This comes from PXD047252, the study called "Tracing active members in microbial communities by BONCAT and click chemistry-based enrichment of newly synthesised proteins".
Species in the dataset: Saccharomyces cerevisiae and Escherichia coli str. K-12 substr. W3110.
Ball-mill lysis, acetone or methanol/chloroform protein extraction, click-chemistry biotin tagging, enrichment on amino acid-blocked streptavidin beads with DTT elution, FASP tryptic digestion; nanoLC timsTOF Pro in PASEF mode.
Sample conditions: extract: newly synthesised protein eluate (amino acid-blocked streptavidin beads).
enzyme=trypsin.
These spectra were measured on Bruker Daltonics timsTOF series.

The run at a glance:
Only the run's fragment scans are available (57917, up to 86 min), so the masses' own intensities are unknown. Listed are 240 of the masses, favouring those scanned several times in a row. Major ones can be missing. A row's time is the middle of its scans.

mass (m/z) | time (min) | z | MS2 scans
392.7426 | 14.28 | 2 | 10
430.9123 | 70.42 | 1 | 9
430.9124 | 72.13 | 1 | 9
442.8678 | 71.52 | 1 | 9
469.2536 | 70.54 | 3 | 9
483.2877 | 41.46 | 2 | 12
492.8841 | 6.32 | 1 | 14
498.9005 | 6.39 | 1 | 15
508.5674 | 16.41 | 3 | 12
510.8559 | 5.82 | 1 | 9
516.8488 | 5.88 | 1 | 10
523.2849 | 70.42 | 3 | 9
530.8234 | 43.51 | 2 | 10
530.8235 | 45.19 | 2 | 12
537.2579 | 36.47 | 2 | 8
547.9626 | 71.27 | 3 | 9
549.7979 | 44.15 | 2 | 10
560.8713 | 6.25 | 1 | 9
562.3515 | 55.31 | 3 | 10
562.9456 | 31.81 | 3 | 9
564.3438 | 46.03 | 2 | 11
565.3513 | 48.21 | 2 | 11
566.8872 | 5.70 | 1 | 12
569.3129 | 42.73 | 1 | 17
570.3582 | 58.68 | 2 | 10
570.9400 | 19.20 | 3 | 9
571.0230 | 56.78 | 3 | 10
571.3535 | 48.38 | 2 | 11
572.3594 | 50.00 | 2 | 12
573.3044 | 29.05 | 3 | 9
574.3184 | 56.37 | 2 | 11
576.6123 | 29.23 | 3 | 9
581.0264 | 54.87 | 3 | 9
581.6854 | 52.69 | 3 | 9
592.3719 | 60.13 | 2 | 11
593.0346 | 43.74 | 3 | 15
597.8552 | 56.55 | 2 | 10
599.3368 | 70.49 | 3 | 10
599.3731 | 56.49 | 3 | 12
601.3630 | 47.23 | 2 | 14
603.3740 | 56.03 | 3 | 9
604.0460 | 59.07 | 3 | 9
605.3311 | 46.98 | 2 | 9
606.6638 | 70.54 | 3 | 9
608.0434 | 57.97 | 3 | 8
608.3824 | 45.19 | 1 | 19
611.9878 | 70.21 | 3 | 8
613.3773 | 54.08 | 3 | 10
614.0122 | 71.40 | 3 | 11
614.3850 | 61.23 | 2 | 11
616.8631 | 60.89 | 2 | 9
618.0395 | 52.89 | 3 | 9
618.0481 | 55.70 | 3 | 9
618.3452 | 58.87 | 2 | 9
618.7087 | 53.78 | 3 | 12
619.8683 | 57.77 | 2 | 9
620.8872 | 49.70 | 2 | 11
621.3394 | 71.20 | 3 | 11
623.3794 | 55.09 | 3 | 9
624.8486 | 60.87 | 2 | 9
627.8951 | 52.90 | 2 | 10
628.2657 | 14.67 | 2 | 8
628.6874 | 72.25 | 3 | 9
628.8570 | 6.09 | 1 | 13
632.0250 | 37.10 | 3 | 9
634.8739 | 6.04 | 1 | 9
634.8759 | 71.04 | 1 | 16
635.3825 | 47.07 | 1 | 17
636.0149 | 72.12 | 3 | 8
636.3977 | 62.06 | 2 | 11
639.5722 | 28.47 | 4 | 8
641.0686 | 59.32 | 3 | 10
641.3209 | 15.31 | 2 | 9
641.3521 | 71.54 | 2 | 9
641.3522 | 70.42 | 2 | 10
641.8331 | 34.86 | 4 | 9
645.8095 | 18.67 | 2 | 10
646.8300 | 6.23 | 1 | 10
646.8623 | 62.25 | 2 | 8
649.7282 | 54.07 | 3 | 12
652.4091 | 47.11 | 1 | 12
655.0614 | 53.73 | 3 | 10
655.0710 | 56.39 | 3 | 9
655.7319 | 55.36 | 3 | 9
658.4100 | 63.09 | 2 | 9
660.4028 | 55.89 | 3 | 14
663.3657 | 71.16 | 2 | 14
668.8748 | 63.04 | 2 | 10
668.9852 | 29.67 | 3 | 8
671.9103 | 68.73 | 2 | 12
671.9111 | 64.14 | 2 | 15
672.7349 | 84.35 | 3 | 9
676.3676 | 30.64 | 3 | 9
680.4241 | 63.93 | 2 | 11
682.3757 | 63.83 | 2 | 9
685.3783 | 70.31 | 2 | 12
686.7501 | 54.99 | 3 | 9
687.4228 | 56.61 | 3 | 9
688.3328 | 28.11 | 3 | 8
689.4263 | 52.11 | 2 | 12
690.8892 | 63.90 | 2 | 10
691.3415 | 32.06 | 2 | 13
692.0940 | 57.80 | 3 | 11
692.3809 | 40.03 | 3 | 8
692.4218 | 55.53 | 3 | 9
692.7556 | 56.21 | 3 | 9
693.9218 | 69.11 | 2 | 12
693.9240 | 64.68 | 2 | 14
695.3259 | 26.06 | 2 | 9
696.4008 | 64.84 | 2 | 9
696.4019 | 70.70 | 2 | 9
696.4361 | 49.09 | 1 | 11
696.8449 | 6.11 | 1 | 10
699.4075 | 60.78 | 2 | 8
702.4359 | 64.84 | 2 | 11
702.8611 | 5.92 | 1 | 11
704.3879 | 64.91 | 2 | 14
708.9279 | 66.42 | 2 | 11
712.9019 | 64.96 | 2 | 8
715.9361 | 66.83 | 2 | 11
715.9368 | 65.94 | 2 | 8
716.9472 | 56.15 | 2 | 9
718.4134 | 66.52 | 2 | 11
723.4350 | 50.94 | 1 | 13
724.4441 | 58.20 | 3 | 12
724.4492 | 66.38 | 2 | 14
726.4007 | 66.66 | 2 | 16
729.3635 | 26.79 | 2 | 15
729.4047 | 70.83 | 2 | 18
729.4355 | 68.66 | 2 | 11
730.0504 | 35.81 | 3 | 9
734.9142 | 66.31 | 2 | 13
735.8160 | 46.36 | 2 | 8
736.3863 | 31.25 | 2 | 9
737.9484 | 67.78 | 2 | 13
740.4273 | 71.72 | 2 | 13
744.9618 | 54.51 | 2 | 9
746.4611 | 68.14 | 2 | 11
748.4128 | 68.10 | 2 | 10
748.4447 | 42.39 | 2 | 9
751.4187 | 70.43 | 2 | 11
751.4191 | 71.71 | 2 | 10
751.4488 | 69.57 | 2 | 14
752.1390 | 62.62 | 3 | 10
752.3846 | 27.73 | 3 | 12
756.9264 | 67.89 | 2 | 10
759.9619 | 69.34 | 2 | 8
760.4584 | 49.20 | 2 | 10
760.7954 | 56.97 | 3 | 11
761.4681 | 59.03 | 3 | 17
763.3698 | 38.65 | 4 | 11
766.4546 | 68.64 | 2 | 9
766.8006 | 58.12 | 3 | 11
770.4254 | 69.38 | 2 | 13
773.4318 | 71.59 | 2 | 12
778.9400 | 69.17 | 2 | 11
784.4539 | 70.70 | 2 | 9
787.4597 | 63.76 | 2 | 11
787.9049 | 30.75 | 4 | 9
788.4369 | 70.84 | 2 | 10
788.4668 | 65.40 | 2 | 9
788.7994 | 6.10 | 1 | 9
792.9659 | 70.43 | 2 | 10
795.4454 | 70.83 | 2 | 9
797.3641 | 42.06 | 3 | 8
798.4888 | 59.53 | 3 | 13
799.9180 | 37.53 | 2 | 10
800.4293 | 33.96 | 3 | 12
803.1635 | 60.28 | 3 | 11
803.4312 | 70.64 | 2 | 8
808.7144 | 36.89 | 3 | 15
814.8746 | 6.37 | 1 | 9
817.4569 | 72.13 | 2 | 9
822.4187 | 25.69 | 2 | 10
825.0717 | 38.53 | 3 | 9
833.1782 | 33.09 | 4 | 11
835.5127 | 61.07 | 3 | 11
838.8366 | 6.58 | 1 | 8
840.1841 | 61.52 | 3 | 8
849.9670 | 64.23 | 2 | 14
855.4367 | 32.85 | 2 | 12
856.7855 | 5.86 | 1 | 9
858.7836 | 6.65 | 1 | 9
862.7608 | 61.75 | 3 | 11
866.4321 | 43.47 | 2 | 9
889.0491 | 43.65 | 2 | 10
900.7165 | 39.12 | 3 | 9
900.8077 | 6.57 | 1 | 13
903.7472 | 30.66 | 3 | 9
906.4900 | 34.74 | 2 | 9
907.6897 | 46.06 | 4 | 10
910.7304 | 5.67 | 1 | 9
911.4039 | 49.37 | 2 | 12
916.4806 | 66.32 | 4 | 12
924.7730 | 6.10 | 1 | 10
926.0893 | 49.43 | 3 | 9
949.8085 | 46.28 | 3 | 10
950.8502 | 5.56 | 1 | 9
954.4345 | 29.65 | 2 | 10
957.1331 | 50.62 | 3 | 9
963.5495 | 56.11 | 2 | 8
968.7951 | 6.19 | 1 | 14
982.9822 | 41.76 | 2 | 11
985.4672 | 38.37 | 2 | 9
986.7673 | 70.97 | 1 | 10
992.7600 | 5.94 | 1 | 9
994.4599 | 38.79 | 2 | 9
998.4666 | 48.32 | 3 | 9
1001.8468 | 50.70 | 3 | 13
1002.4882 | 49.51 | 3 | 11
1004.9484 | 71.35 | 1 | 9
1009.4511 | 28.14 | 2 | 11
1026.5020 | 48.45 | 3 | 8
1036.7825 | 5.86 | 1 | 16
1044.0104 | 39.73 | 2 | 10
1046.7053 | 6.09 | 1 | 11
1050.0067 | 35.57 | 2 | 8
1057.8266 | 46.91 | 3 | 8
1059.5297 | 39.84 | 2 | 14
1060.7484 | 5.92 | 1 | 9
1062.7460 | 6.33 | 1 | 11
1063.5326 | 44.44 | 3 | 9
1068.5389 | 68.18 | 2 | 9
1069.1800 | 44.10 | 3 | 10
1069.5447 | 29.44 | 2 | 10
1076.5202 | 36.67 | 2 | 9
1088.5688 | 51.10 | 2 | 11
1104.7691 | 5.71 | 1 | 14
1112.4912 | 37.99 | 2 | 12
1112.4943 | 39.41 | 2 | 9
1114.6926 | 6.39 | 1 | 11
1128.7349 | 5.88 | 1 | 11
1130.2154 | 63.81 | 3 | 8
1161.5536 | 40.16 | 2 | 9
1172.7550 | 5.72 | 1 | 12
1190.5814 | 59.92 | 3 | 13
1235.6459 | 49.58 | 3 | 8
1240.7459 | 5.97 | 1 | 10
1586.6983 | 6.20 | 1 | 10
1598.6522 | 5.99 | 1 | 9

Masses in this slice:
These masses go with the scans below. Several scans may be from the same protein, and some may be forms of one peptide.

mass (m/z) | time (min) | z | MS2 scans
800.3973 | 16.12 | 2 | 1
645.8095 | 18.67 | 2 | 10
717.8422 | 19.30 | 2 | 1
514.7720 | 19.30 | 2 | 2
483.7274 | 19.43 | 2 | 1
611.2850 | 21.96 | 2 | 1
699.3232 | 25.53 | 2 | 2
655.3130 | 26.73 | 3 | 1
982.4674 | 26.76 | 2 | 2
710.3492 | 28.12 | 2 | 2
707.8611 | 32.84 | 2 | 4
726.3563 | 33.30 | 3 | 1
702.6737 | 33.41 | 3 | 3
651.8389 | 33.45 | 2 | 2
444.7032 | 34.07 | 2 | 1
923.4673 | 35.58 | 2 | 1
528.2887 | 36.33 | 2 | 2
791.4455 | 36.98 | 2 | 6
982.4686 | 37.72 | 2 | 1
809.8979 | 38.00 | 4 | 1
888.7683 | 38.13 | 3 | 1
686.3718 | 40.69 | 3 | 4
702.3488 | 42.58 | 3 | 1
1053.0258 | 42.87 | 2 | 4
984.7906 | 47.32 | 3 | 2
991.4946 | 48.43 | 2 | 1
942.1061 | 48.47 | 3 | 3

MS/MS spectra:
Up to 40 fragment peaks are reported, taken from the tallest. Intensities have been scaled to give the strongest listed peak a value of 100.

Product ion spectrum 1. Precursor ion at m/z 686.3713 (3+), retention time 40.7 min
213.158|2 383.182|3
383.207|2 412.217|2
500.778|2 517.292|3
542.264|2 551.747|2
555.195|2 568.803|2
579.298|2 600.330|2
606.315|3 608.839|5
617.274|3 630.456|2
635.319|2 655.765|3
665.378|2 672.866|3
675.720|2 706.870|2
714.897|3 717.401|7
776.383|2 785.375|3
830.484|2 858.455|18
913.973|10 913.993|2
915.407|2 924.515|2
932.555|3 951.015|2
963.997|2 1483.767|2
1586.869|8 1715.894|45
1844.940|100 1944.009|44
Ranking:
- IVEEELQRETLSIVGWR, 99%
From: Glutamate synthase [NADPH] large chain (gltB, P09831)
Peak assignments: 1844.940 is y15 | 1715.894 is y14 | 1944.009 is y16 | 858.455 is y14^2 | 913.973 is y15-H2O^2 | 1586.869 is y13 | 717.401 is y6 | 608.839 is y10^2 | 517.292 is y4 | 672.866 is y11^2 | 830.484 is y7 | 600.330 is y10-NH3^2 | 963.997 is y16-NH3^2 | 213.158 is b2

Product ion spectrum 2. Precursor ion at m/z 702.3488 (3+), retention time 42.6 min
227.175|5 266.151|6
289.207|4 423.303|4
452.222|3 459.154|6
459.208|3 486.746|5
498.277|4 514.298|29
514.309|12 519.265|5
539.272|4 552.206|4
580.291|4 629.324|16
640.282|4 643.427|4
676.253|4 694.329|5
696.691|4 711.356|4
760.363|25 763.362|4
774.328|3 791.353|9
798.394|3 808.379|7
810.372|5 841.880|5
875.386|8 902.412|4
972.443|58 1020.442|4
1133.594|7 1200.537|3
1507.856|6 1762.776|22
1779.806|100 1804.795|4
Ranking:
- LLVPPAWQNNPDMDPELR, 99%
From: Glutamate synthase [NADPH] large chain (gltB, P09831)
Peak assignments: 1779.806 is y15 | 972.443 is y8 | 514.298 is y4 | 760.363 is y6 | 1762.776 is y15-NH3 | 629.324 is y5 | 875.386 is y7 | 459.154 is PDMD internal | 266.151 is PPA internal | 227.175 is b2 | 694.329 is PPAWQN internal | 841.880 is y14^2 | 1200.537 is y10

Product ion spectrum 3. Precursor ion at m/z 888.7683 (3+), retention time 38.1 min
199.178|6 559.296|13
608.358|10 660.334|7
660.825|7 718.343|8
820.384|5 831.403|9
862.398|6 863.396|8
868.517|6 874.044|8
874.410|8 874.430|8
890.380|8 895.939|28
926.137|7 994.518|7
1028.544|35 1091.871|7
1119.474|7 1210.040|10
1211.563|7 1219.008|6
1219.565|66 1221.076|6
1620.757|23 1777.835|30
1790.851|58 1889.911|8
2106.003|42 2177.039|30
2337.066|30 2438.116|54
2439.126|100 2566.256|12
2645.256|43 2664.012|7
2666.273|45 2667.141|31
Ranking:
- LITC(cam)ASEVGIWDYQPDEVVEKGR, 90%
From: Glutamate synthase [NADPH] large chain (gltB, P09831)
Peak assignments: 2439.126 is y21 iso1 | 1219.565 is y21^2 | 1790.851 is y15 | 2438.116 is y21 | 2106.003 is y18 | 1028.544 is y9 | 2177.039 is y19 | 2337.066 is y20 | 895.939 is y15^2 | 1620.757 is y13 | 559.296 is b5 | 874.430 is b8 | 1889.911 is y16 | 660.334 is y11^2 | 199.178 is a2

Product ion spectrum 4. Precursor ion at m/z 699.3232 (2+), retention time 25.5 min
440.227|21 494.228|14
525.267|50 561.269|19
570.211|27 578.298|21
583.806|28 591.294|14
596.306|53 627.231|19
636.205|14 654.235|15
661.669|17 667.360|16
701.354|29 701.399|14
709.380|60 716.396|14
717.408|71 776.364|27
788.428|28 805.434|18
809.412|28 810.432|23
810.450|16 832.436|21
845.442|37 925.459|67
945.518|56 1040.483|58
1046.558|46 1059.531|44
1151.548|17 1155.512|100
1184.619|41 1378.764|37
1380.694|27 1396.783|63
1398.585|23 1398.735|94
Ranking:
- ELDDDTLASYQK, 99%
From: Glutamate synthase [NADPH] large chain (gltB, P09831)
Peak assignments: 1155.512 is y10 | 925.459 is y8 | 709.380 is y6 | 1040.483 is y9 | 596.306 is y5 | 525.267 is y4 | 570.211 is b5-H2O | 810.432 is y7 | 578.298 is y5-H2O

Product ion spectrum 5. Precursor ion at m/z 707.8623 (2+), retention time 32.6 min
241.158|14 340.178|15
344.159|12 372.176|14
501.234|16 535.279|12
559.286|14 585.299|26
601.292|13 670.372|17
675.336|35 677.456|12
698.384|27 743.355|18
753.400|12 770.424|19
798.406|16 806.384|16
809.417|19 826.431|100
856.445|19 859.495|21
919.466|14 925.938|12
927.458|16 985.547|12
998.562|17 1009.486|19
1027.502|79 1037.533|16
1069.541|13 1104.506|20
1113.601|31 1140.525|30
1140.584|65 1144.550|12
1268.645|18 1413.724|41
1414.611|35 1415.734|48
Ranking: unidentified

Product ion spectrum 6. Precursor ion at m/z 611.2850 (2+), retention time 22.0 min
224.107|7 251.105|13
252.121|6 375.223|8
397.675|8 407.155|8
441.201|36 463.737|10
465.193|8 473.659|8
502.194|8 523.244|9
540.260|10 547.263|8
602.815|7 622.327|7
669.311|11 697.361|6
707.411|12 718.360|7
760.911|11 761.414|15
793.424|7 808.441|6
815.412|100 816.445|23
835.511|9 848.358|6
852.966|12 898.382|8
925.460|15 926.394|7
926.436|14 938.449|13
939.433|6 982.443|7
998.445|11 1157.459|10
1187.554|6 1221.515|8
Ranking:
- DYQPDEVVEK, 65%
From: Glutamate synthase [NADPH] large chain (gltB, P09831), if the peptide is right
Peak assignments: 815.412 is y7 | 441.201 is PDEV internal | 925.460 is y8-H2O | 926.436 is y8-NH3 | 251.105 is a2 | 669.311 is PDEVVE internal | 407.155 is b3 | 375.223 is y3 | 718.360 is y6

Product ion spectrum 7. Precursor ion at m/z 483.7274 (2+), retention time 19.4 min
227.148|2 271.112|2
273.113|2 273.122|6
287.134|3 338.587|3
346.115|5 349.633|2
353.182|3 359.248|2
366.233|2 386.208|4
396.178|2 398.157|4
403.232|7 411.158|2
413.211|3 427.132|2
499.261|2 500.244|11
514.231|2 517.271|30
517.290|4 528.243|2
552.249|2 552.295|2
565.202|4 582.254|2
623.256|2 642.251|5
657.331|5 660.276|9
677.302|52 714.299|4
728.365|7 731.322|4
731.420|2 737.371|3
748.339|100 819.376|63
Ranking:
- FAAC(cam)NLDR, 99%
From: Glutamate synthase [NADPH] large chain (gltB, P09831)
Peak assignments: 748.339 is y6 | 819.376 is y7 | 677.302 is b6 | 517.271 is y4 | 500.244 is y4-NH3 | 660.276 is b6-NH3 | 403.232 is y3 | 346.115 is AC(cam)N internal | 499.261 is y4-H2O

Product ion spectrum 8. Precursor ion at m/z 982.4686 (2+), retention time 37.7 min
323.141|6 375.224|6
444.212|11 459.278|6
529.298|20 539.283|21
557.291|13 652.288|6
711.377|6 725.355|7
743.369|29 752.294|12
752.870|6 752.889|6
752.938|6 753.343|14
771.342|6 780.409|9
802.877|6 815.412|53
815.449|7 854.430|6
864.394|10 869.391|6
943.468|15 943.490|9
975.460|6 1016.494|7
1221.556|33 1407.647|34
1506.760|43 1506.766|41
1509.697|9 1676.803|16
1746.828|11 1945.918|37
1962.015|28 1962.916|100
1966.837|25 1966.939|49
Ranking:
- ASEVGIWDYQPDEVVEK, 90%
From: Glutamate synthase [NADPH] large chain (gltB, P09831)
Peak assignments: 815.412 is y7 | 1407.647 is y11 | 1221.556 is y10 | 743.369 is b7 | 539.283 is b6-H2O | 529.298 is a6 | 1676.803 is y14 | 943.468 is y8 | 557.291 is b6 | 444.212 is b5 | 725.355 is b7-H2O | 375.224 is y3

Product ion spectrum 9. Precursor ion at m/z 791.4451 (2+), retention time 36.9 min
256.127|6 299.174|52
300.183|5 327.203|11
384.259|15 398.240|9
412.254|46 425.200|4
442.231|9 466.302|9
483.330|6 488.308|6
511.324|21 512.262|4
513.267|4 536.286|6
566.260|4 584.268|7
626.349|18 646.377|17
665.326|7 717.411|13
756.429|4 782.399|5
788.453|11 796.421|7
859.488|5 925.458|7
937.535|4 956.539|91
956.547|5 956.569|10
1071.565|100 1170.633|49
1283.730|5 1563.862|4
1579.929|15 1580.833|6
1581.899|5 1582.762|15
Ranking:
- ALINVYNLSGSFKR, 50%
- ALNIVYNLSGSFKR, 10%
From: Pre-rRNA-processing protein IPI3 (IPI3, P53877, Saccharomyces cerevisiae), if the peptide is right
Peak assignments (first sequence): 1071.565 is y9 | 1170.633 is y10 | 412.254 is b4 | 511.324 is b5 | 327.203 is INV internal | 536.286 is y9^2 | 483.330 is a5

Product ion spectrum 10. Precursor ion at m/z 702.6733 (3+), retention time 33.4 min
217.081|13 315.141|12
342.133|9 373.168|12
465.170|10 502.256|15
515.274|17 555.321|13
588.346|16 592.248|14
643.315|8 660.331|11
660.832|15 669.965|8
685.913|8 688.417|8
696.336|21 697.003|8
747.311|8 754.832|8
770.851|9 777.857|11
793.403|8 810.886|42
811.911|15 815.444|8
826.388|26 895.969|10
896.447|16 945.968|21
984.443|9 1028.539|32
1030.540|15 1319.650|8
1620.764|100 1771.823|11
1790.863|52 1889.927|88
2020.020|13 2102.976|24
Compared with scan 3, the neutral mass is about 558.28 Da lighter. Recurring here: that scan's y9, y11^2, y13, y15 and y16.
Ranking:
- SEVGIWDYQPDEVVEKGR, 90%
From: Glutamate synthase [NADPH] large chain (gltB, P09831)
Peak assignments: 1620.764 is y13 | 1889.927 is y16 | 1790.863 is y15 | 810.886 is y13^2 | 1028.539 is y9 | 588.346 is y5 | 660.832 is y11^2 iso1 | 217.081 is b2 | 373.168 is b4 | 660.331 is y11^2 | 697.003 is precursor-NH3^3 | 1319.650 is y11

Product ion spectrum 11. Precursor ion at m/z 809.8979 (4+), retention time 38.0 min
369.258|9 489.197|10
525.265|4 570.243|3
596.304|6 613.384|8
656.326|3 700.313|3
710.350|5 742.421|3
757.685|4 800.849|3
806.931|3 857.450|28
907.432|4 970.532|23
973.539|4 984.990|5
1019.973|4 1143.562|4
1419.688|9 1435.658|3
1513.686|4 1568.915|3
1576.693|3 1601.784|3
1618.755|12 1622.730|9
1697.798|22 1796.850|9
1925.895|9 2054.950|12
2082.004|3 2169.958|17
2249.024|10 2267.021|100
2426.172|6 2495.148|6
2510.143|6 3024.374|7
Ranking:
- RLVPFEDLPDEEVGSRELDDDTLASYQK, 90%
From: Glutamate synthase [NADPH] large chain (gltB, P09831)
Peak assignments: 2267.021 is y20 | 857.450 is b7 | 970.532 is b8 | 1697.798 is y15 | 2169.958 is y19 | 2054.950 is y18 | 489.197 is PFED internal | 2249.024 is y20-H2O | 1925.895 is y17 | 1796.850 is y16 | 369.258 is b3 | 613.384 is b5 | 2510.143 is b22-H2O | 596.304 is y5 | 2495.148 is y22 | 984.990 is b17^2 | 525.265 is y4 | 656.326 is b11^2 | 742.421 is b6

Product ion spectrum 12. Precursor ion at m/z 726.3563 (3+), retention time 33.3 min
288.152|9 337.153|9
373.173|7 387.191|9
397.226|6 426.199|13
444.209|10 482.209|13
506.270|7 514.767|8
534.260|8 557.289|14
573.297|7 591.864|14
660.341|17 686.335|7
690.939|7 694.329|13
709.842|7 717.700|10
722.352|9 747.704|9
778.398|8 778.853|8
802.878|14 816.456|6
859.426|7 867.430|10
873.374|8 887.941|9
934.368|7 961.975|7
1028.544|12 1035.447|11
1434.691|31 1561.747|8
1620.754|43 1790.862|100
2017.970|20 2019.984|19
Compared with scan 10, this peptide measures about 71.05 Da heavier. Shared peaks include scan 10's y9, y11^2, y13 and y15. Shifted by that mass: that scan's b4 to 444.209 (b5 here).
Ranking:
- ASEVGIWDYQPDEVVEKGR, 90%
From: Glutamate synthase [NADPH] large chain (gltB, P09831)
Peak assignments: 1790.862 is y15 | 1620.754 is y13 | 1434.691 is y12 | 660.341 is y11^2 | 557.289 is b6 | 426.199 is b5-H2O | 1028.544 is y9 | 867.430 is y14^2 | 444.209 is b5 | 387.191 is b4 | 514.767 is y9^2 | 373.173 is SEVG internal | 816.456 is y7

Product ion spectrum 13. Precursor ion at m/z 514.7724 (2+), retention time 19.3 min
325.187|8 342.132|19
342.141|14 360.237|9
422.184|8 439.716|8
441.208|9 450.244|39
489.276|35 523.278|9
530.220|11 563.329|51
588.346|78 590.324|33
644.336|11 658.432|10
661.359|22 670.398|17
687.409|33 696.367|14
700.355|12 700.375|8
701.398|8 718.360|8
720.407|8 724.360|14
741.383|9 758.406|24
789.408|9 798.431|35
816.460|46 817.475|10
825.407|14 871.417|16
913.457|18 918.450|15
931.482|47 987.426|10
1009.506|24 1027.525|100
Ranking:
- PDEVVEKGR, 99%
From: Glutamate synthase [NADPH] large chain (gltB, P09831)
Peak assignments: 588.346 is y5 | 931.482 is y8 | 816.460 is y7 | 798.431 is y7-H2O | 489.276 is y4 | 687.409 is y6 | 342.132 is b3 | 913.457 is y8-H2O | 670.398 is y6-NH3 | 360.237 is y3

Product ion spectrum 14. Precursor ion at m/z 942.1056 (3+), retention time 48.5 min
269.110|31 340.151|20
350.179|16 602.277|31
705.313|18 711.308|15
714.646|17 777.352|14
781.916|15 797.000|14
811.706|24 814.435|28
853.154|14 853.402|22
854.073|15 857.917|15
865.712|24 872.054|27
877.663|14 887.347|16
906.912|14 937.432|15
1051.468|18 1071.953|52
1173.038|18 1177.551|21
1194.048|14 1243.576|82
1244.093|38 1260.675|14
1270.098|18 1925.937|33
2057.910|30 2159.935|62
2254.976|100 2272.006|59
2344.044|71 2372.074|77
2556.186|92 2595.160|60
Ranking:
- LVPFEDLPDEEVGSRELDDDTLASY, 60%
From: Glutamate synthase [NADPH] large chain (gltB, P09831), if the peptide is right
Peak assignments: 2556.186 is b23 | 2372.074 is b21 | 2595.160 is y23-NH3 | 1925.937 is b17 | 602.277 is PFEDL internal | 269.110 is y2 | 814.435 is b7 | 1177.551 is b21-H2O^2 | 340.151 is y3 | 1270.098 is b23-NH3^2

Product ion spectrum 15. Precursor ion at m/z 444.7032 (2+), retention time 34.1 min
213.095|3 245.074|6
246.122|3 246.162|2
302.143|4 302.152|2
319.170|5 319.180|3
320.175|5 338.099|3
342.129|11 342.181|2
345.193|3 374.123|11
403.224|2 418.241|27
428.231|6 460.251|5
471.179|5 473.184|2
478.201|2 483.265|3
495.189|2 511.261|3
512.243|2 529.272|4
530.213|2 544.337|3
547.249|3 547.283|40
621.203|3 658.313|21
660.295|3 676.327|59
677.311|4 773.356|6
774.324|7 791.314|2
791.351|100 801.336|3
Ranking:
- PDEEVGSR, 99%
From: Glutamate synthase [NADPH] large chain (gltB, P09831)
Peak assignments: 791.351 is y7 | 676.327 is y6 | 547.283 is y5 | 418.241 is y4 | 658.313 is y6-H2O | 342.129 is b3 | 774.324 is y7-NH3 | 319.170 is y3 | 529.272 is y5-H2O | 302.143 is y3-NH3

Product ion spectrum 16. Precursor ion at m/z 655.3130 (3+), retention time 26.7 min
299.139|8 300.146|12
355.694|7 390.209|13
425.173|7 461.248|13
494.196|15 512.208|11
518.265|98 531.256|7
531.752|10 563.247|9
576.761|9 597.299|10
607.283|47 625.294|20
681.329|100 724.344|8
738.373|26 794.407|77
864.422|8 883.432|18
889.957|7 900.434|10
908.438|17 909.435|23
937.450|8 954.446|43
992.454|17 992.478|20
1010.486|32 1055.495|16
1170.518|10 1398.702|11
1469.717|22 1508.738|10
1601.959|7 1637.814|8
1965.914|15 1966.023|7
Ranking:
- SHEASIIGNTC(cam)LYGATGGR, 99%
From: Glutamate synthase [NADPH] large chain (gltB, P09831)
Peak assignments: 681.329 is y7 | 518.265 is y6 | 794.407 is y8 | 607.283 is b6-H2O | 954.446 is y9 | 1010.486 is b10 | 738.373 is b7 | 909.435 is b9 | 625.294 is b6 | 992.478 is b10-H2O | 1055.495 is y10 | 494.196 is b5-H2O | 390.209 is y4 | 461.248 is y5 | 512.208 is b5 | 1170.518 is b11 | 597.299 is a6 | 576.761 is b11-H2O^2 | 425.173 is b4

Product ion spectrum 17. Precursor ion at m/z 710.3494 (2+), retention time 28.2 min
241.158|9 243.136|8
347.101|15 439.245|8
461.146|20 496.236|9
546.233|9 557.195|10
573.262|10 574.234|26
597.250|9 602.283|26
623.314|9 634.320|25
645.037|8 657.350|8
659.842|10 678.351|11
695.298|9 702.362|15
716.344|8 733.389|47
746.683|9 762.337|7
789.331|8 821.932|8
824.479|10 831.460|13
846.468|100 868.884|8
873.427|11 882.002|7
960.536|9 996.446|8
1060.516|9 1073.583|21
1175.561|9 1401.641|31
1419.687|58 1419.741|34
Ranking:
- C(cam)DANIIVETASAR, 90%
From: Glutamate synthase [NADPH] large chain (gltB, P09831)
Peak assignments: 846.468 is y8 | 1419.687 is precursor | 733.389 is y7 | 574.234 is b5 | 634.320 is y6 | 1073.583 is y10 | 461.146 is b4 | 347.101 is b3 | 557.195 is b5-NH3 | 546.233 is a5 | 716.344 is y7-NH3

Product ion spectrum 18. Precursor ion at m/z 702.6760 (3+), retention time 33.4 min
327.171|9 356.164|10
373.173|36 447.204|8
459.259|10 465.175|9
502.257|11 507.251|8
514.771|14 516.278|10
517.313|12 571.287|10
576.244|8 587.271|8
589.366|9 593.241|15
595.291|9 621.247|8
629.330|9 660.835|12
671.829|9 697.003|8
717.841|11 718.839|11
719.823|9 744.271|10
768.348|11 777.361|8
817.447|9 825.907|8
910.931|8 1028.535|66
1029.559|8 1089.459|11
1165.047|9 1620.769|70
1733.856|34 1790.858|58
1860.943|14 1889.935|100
Same precursor as scan 10 and at about the same time. Shared peaks include that scan's b4, y9, y13, y15 and y16.
Ranking:
- SEVGIWDYQPDEVVEKGR, 80%
From: Glutamate synthase [NADPH] large chain (gltB, P09831), if the peptide is right
Peak assignments: 1889.935 is y16 | 1620.769 is y13 | 1028.535 is y9 | 1790.858 is y15 | 373.173 is b4 | 1733.856 is y14 | 514.771 is y9^2 | 717.841 is y12^2 | 465.175 is WDY internal | 697.003 is precursor-NH3^3

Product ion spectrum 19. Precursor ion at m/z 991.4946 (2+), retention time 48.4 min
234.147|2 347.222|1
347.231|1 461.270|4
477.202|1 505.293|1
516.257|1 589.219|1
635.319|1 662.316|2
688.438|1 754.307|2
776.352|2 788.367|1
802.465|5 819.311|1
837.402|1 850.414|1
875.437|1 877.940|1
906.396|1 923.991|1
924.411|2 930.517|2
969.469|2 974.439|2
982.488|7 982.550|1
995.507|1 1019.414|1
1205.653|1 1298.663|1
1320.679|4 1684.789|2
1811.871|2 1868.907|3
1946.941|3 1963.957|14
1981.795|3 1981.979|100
Ranking:
- IGGASFEDFQQDLLNLSK, 99%
From: Glutamate synthase [NADPH] large chain (gltB, P09831)
Peak assignments: 1981.979 is precursor | 982.488 is precursor-H2O^2 | 802.465 is y7 | 461.270 is y4 | 1320.679 is y11 | 1868.907 is y17 | 930.517 is y8 | 662.316 is b7 | 1811.871 is y16 | 924.411 is b9 | 234.147 is y2 | 906.396 is b9-H2O | 347.231 is y3 | 1205.653 is y10 | 877.940 is y15^2

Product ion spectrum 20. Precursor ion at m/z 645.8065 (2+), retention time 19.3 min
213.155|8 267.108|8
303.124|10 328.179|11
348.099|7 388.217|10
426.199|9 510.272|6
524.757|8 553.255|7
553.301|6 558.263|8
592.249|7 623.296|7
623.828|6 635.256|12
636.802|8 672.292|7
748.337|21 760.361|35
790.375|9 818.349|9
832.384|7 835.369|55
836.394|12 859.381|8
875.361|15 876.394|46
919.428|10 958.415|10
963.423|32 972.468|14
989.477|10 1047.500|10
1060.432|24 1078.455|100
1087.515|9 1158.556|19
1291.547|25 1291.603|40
Ranking:
- LVDQSLRC(cam)DAN, 99%
From: Glutamate synthase [NADPH] large chain (gltB, P09831)
Peak assignments: 1078.455 is y9 | 835.369 is y7 | 963.423 is y8 | 748.337 is y6 | 1158.556 is b10 | 635.256 is y5 | 818.349 is y7-NH3 | 1087.515 is b9 | 636.802 is precursor-H2O^2

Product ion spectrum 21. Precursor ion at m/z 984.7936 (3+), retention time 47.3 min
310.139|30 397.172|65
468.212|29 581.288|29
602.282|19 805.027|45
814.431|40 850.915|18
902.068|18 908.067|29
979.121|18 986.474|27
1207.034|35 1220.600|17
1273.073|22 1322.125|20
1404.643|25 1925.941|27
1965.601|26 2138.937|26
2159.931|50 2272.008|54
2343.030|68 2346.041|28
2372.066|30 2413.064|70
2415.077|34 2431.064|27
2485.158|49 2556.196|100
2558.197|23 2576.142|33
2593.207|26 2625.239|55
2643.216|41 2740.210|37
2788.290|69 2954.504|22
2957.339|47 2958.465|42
Ranking:
- LVPFEDLPDEEVGSRELDDDTLASYQ, 85%
From: Glutamate synthase [NADPH] large chain (gltB, P09831)
Peak assignments: 2556.196 is b23 | 2788.290 is b25-H2O | 397.172 is y3 | 2625.239 is b24-H2O | 2485.158 is b22 | 2643.216 is b24 | 814.431 is b7 | 2740.210 is y24 | 2372.066 is b21 | 310.139 is y2 | 468.212 is y4 | 581.288 is y5 | 1925.941 is b17 | 2138.937 is y19 | 1322.125 is b24^2 | 602.282 is PFEDL internal | 979.121 is precursor-NH3^3

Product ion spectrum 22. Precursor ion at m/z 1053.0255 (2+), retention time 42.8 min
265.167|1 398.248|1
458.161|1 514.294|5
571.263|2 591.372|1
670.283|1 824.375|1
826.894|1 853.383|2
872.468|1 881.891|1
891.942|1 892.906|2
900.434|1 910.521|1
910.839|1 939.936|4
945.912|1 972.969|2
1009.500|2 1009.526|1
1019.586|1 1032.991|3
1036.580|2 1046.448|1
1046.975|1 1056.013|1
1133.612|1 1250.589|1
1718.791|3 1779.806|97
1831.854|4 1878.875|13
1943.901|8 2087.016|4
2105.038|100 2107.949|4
Ranking:
- LLVPPAWQNNPDMDPELR, 90%
From: Glutamate synthase [NADPH] large chain (gltB, P09831)
Peak assignments: 2105.038 is precursor | 1779.806 is y15 | 1878.875 is y16 | 514.294 is y4 | 939.936 is y16^2 | 881.891 is y15-NH3^2 | 1019.586 is b9 | 1133.612 is b10

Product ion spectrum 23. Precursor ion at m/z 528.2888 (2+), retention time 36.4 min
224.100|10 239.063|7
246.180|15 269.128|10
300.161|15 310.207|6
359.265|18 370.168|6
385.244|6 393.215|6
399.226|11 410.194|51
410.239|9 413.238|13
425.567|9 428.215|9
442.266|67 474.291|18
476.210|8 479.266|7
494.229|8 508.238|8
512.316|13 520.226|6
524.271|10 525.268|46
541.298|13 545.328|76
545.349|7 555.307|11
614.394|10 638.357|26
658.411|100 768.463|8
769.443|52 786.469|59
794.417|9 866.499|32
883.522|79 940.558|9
Ranking:
- DQPLGADIVK, 98%
From: Cyclin-dependent kinase 1 (CDC28, P00546, Saccharomyces cerevisiae)
Peak assignments: 545.328 is y5 | 359.265 is y3 | 474.291 is y4 | 246.180 is y2

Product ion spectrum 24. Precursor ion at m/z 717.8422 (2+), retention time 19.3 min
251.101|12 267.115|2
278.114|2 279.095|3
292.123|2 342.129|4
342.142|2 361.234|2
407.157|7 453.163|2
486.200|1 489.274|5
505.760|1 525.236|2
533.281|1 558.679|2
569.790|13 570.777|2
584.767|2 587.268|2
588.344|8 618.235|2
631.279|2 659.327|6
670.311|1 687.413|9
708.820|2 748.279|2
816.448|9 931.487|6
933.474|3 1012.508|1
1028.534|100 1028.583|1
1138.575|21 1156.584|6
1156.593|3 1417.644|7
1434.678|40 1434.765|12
Relative to scan 13, this peptide measures about 406.14 Da heavier. Recurring here: scan 13's y4, y5, y6, y7 and y8. Shifted by that mass: scan 13's b3 to 748.279 (b6 here).
Ranking:
- DYQPDEVVEKGR, 99%
From: Glutamate synthase [NADPH] large chain (gltB, P09831)
Peak assignments: 1028.534 is y9 | 1434.678 is precursor | 1138.575 is y10-H2O | 569.790 is y10-H2O^2 | 251.101 is a2 | 687.413 is y6 | 816.448 is y7 | 588.344 is y5 | 407.157 is b3 | 931.487 is y8 | 489.274 is y4 | 342.129 is PDE internal | 1156.593 is y10 | 279.095 is b2 | 748.279 is b6 | 486.200 is b4-H2O | 505.760 is y9-H2O^2

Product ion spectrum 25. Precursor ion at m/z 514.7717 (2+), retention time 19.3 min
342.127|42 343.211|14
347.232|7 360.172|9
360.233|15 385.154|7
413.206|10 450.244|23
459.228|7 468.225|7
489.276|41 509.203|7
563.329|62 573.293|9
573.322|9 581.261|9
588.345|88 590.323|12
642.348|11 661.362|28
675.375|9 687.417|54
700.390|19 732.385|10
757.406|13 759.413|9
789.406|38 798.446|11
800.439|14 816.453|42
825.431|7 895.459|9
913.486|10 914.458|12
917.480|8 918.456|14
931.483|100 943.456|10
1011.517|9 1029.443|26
Same precursor as scan 13 and at about the same time. The peaks in common include scan 13's b3, y3, y4, y5, y6, y7 and y8.
Ranking:
- PDEVVEKGR, 99%
From: Glutamate synthase [NADPH] large chain (gltB, P09831)
Peak assignments: 931.483 is y8 | 588.345 is y5 | 687.417 is y6 | 342.127 is b3 | 816.453 is y7 | 489.276 is y4 | 360.233 is y3 | 343.211 is y3-NH3 | 914.458 is y8-NH3 | 798.446 is y7-H2O

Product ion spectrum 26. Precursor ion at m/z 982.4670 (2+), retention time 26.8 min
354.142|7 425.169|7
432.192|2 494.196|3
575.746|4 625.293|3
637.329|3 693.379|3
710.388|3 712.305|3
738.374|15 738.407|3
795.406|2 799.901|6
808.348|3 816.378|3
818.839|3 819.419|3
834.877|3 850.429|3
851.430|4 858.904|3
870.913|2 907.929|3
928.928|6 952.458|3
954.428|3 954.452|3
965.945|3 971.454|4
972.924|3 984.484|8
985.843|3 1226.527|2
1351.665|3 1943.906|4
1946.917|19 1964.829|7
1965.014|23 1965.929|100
Same neutral mass as scan 16, in a different charge state and at about the same time. Recurring here: scan 16's b4, b6, b7 and y9.
Ranking:
- SHEASIIGNTC(cam)LYGATGGR, 90%
From: Glutamate synthase [NADPH] large chain (gltB, P09831)
Peak assignments: 738.374 is b7 | 425.169 is b4 | 354.142 is b3 | 954.452 is y9 | 710.388 is a7 | 494.196 is b5-H2O | 625.293 is b6 | 795.406 is b8

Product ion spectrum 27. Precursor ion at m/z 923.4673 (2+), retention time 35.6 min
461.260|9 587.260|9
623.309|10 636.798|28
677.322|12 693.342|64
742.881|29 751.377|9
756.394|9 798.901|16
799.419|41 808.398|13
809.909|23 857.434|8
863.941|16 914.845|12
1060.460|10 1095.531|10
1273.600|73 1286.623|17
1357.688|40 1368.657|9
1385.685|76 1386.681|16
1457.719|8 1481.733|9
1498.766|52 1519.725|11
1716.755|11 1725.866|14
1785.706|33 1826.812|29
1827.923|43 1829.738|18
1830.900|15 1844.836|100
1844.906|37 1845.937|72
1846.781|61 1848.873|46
Ranking:
- LVDQSLRC(cam)DANIIVET, 80%
From: Glutamate synthase [NADPH] large chain (gltB, P09831), if the peptide is right
Peak assignments: 1385.685 is b12 | 1845.937 is precursor | 693.342 is b12^2 | 1498.766 is b13 | 799.419 is b14^2 | 1357.688 is a12 | 636.798 is b11^2 | 863.941 is b15^2 | 1386.681 is b12 iso1 | 808.398 is y14-H2O^2 | 1368.657 is b12-NH3 | 461.260 is y4 | 1481.733 is b13-NH3

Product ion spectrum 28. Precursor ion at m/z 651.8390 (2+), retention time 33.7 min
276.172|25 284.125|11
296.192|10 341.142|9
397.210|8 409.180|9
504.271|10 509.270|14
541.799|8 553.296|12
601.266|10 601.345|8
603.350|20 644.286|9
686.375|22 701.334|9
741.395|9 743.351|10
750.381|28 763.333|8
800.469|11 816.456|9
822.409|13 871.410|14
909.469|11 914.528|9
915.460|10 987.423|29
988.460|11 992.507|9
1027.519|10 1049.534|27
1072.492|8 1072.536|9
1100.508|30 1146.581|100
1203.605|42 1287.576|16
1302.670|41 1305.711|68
Ranking:
- VGPGELM(ox)VIDTR, 99%
From: Glutamate synthase [NADPH] large chain (gltB, P09831)
Peak assignments: 1146.581 is y10 | 1203.605 is y11 | 1302.670 is precursor | 750.381 is y6 | 1049.534 is y9 | 276.172 is y2 | 603.350 is y5 | 553.296 is b6 | 284.125 is PGE internal | 1027.519 is b10 | 504.271 is y4 | 992.507 is y8 | 397.210 is PGEL internal

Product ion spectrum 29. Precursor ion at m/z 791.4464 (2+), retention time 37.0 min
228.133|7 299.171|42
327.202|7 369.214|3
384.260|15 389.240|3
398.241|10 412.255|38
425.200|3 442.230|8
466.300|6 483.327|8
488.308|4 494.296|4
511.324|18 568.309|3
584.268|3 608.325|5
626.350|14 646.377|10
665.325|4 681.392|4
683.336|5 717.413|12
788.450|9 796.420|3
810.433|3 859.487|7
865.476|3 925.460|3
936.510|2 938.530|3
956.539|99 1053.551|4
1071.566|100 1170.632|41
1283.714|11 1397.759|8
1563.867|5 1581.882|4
Ranking:
- ALINVYNLSGSFKR, 40%
- ALNIVYNLSGSFKR, 20%
From: Pre-rRNA-processing protein IPI3 (IPI3, P53877, Saccharomyces cerevisiae), if the peptide is right
Peak assignments (first sequence): 1071.566 is y9 | 1170.632 is y10 | 412.255 is b4 | 511.324 is b5 | 384.260 is a4 | 1397.759 is y12 | 483.327 is a5 | 327.202 is INV internal | 494.296 is b5-NH3 | 1581.882 is precursor | 1053.551 is y9-H2O

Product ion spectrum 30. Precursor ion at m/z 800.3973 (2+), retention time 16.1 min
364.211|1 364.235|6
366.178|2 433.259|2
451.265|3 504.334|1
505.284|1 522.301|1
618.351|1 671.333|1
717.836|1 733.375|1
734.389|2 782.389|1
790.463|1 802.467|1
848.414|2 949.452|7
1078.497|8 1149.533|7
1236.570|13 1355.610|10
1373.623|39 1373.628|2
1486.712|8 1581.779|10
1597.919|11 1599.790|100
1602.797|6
Ranking:
- ILHSAETDDDLKSR, 99%
From: Glutamate synthase [NADPH] large chain (gltB, P09831)
Peak assignments: 1599.790 is precursor | 1236.570 is y11 | 1355.610 is y12-H2O | 1486.712 is y13 | 1078.497 is y9 | 949.452 is y8 | 1149.533 is y10 | 364.235 is b3 | 451.265 is b4 | 433.259 is b4-H2O | 1373.628 is y12 | 848.414 is y7 | 734.389 is b7-H2O | 618.351 is y5 | 733.375 is y6 | 522.301 is b5

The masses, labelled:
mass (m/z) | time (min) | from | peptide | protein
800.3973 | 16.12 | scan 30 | ILHSAETDDDLKSR | gltB
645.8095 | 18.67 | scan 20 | LVDQSLRC(cam)DAN | gltB
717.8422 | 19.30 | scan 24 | DYQPDEVVEKGR | gltB
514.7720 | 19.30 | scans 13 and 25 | PDEVVEKGR | gltB
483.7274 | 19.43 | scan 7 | FAAC(cam)NLDR | gltB
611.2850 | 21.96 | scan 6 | DYQPDEVVEK (uncertain) | gltB, if the peptide is right
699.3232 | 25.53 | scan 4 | ELDDDTLASYQK | gltB
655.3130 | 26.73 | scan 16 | SHEASIIGNTC(cam)LYGATGGR | gltB
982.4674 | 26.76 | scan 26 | SHEASIIGNTC(cam)LYGATGGR | gltB
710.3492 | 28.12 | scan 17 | C(cam)DANIIVETASAR | gltB
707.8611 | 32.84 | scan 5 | unlabelled | -
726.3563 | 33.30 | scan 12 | ASEVGIWDYQPDEVVEKGR | gltB
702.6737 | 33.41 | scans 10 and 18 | SEVGIWDYQPDEVVEKGR | gltB
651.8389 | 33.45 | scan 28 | VGPGELM(ox)VIDTR | gltB
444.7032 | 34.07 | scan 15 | PDEEVGSR | gltB
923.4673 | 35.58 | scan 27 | LVDQSLRC(cam)DANIIVET (uncertain) | gltB, if the peptide is right
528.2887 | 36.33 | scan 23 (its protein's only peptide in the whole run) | DQPLGADIVK | CDC28 (rests on one peptide)
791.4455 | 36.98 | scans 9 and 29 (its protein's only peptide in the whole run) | ALINVYNLSGSFKR (only a guess) | IPI3, if the peptide is right (rests on one peptide)
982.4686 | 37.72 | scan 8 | ASEVGIWDYQPDEVVEK | gltB
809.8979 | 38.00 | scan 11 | RLVPFEDLPDEEVGSRELDDDTLASYQK | gltB
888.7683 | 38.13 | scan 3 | LITC(cam)ASEVGIWDYQPDEVVEKGR | gltB
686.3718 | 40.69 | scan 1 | IVEEELQRETLSIVGWR | gltB
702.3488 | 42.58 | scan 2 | LLVPPAWQNNPDMDPELR | gltB
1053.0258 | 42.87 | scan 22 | LLVPPAWQNNPDMDPELR | gltB
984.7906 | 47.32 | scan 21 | LVPFEDLPDEEVGSRELDDDTLASYQ | gltB
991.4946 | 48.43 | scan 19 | IGGASFEDFQQDLLNLSK | gltB
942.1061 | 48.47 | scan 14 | LVPFEDLPDEEVGSRELDDDTLASY (uncertain) | gltB, if the peptide is right

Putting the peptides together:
- Scans 1, 2, 3, 4, 7, 8, 10, 11, 12, 13, 15, 16, 17, 19, 20, 21, 22, 24, 25, 26, 28 and 30: 19 peptides of Glutamate synthase [NADPH] large chain (gltB, P09831). These scans cover residues 101-117, 303-320, 346-353, 368-402, 406-419, 432-459, 638-657, 752-769 and 1319-1337 of its 1486 residues. Scans 6, 14, 18 and 27 may belong here too.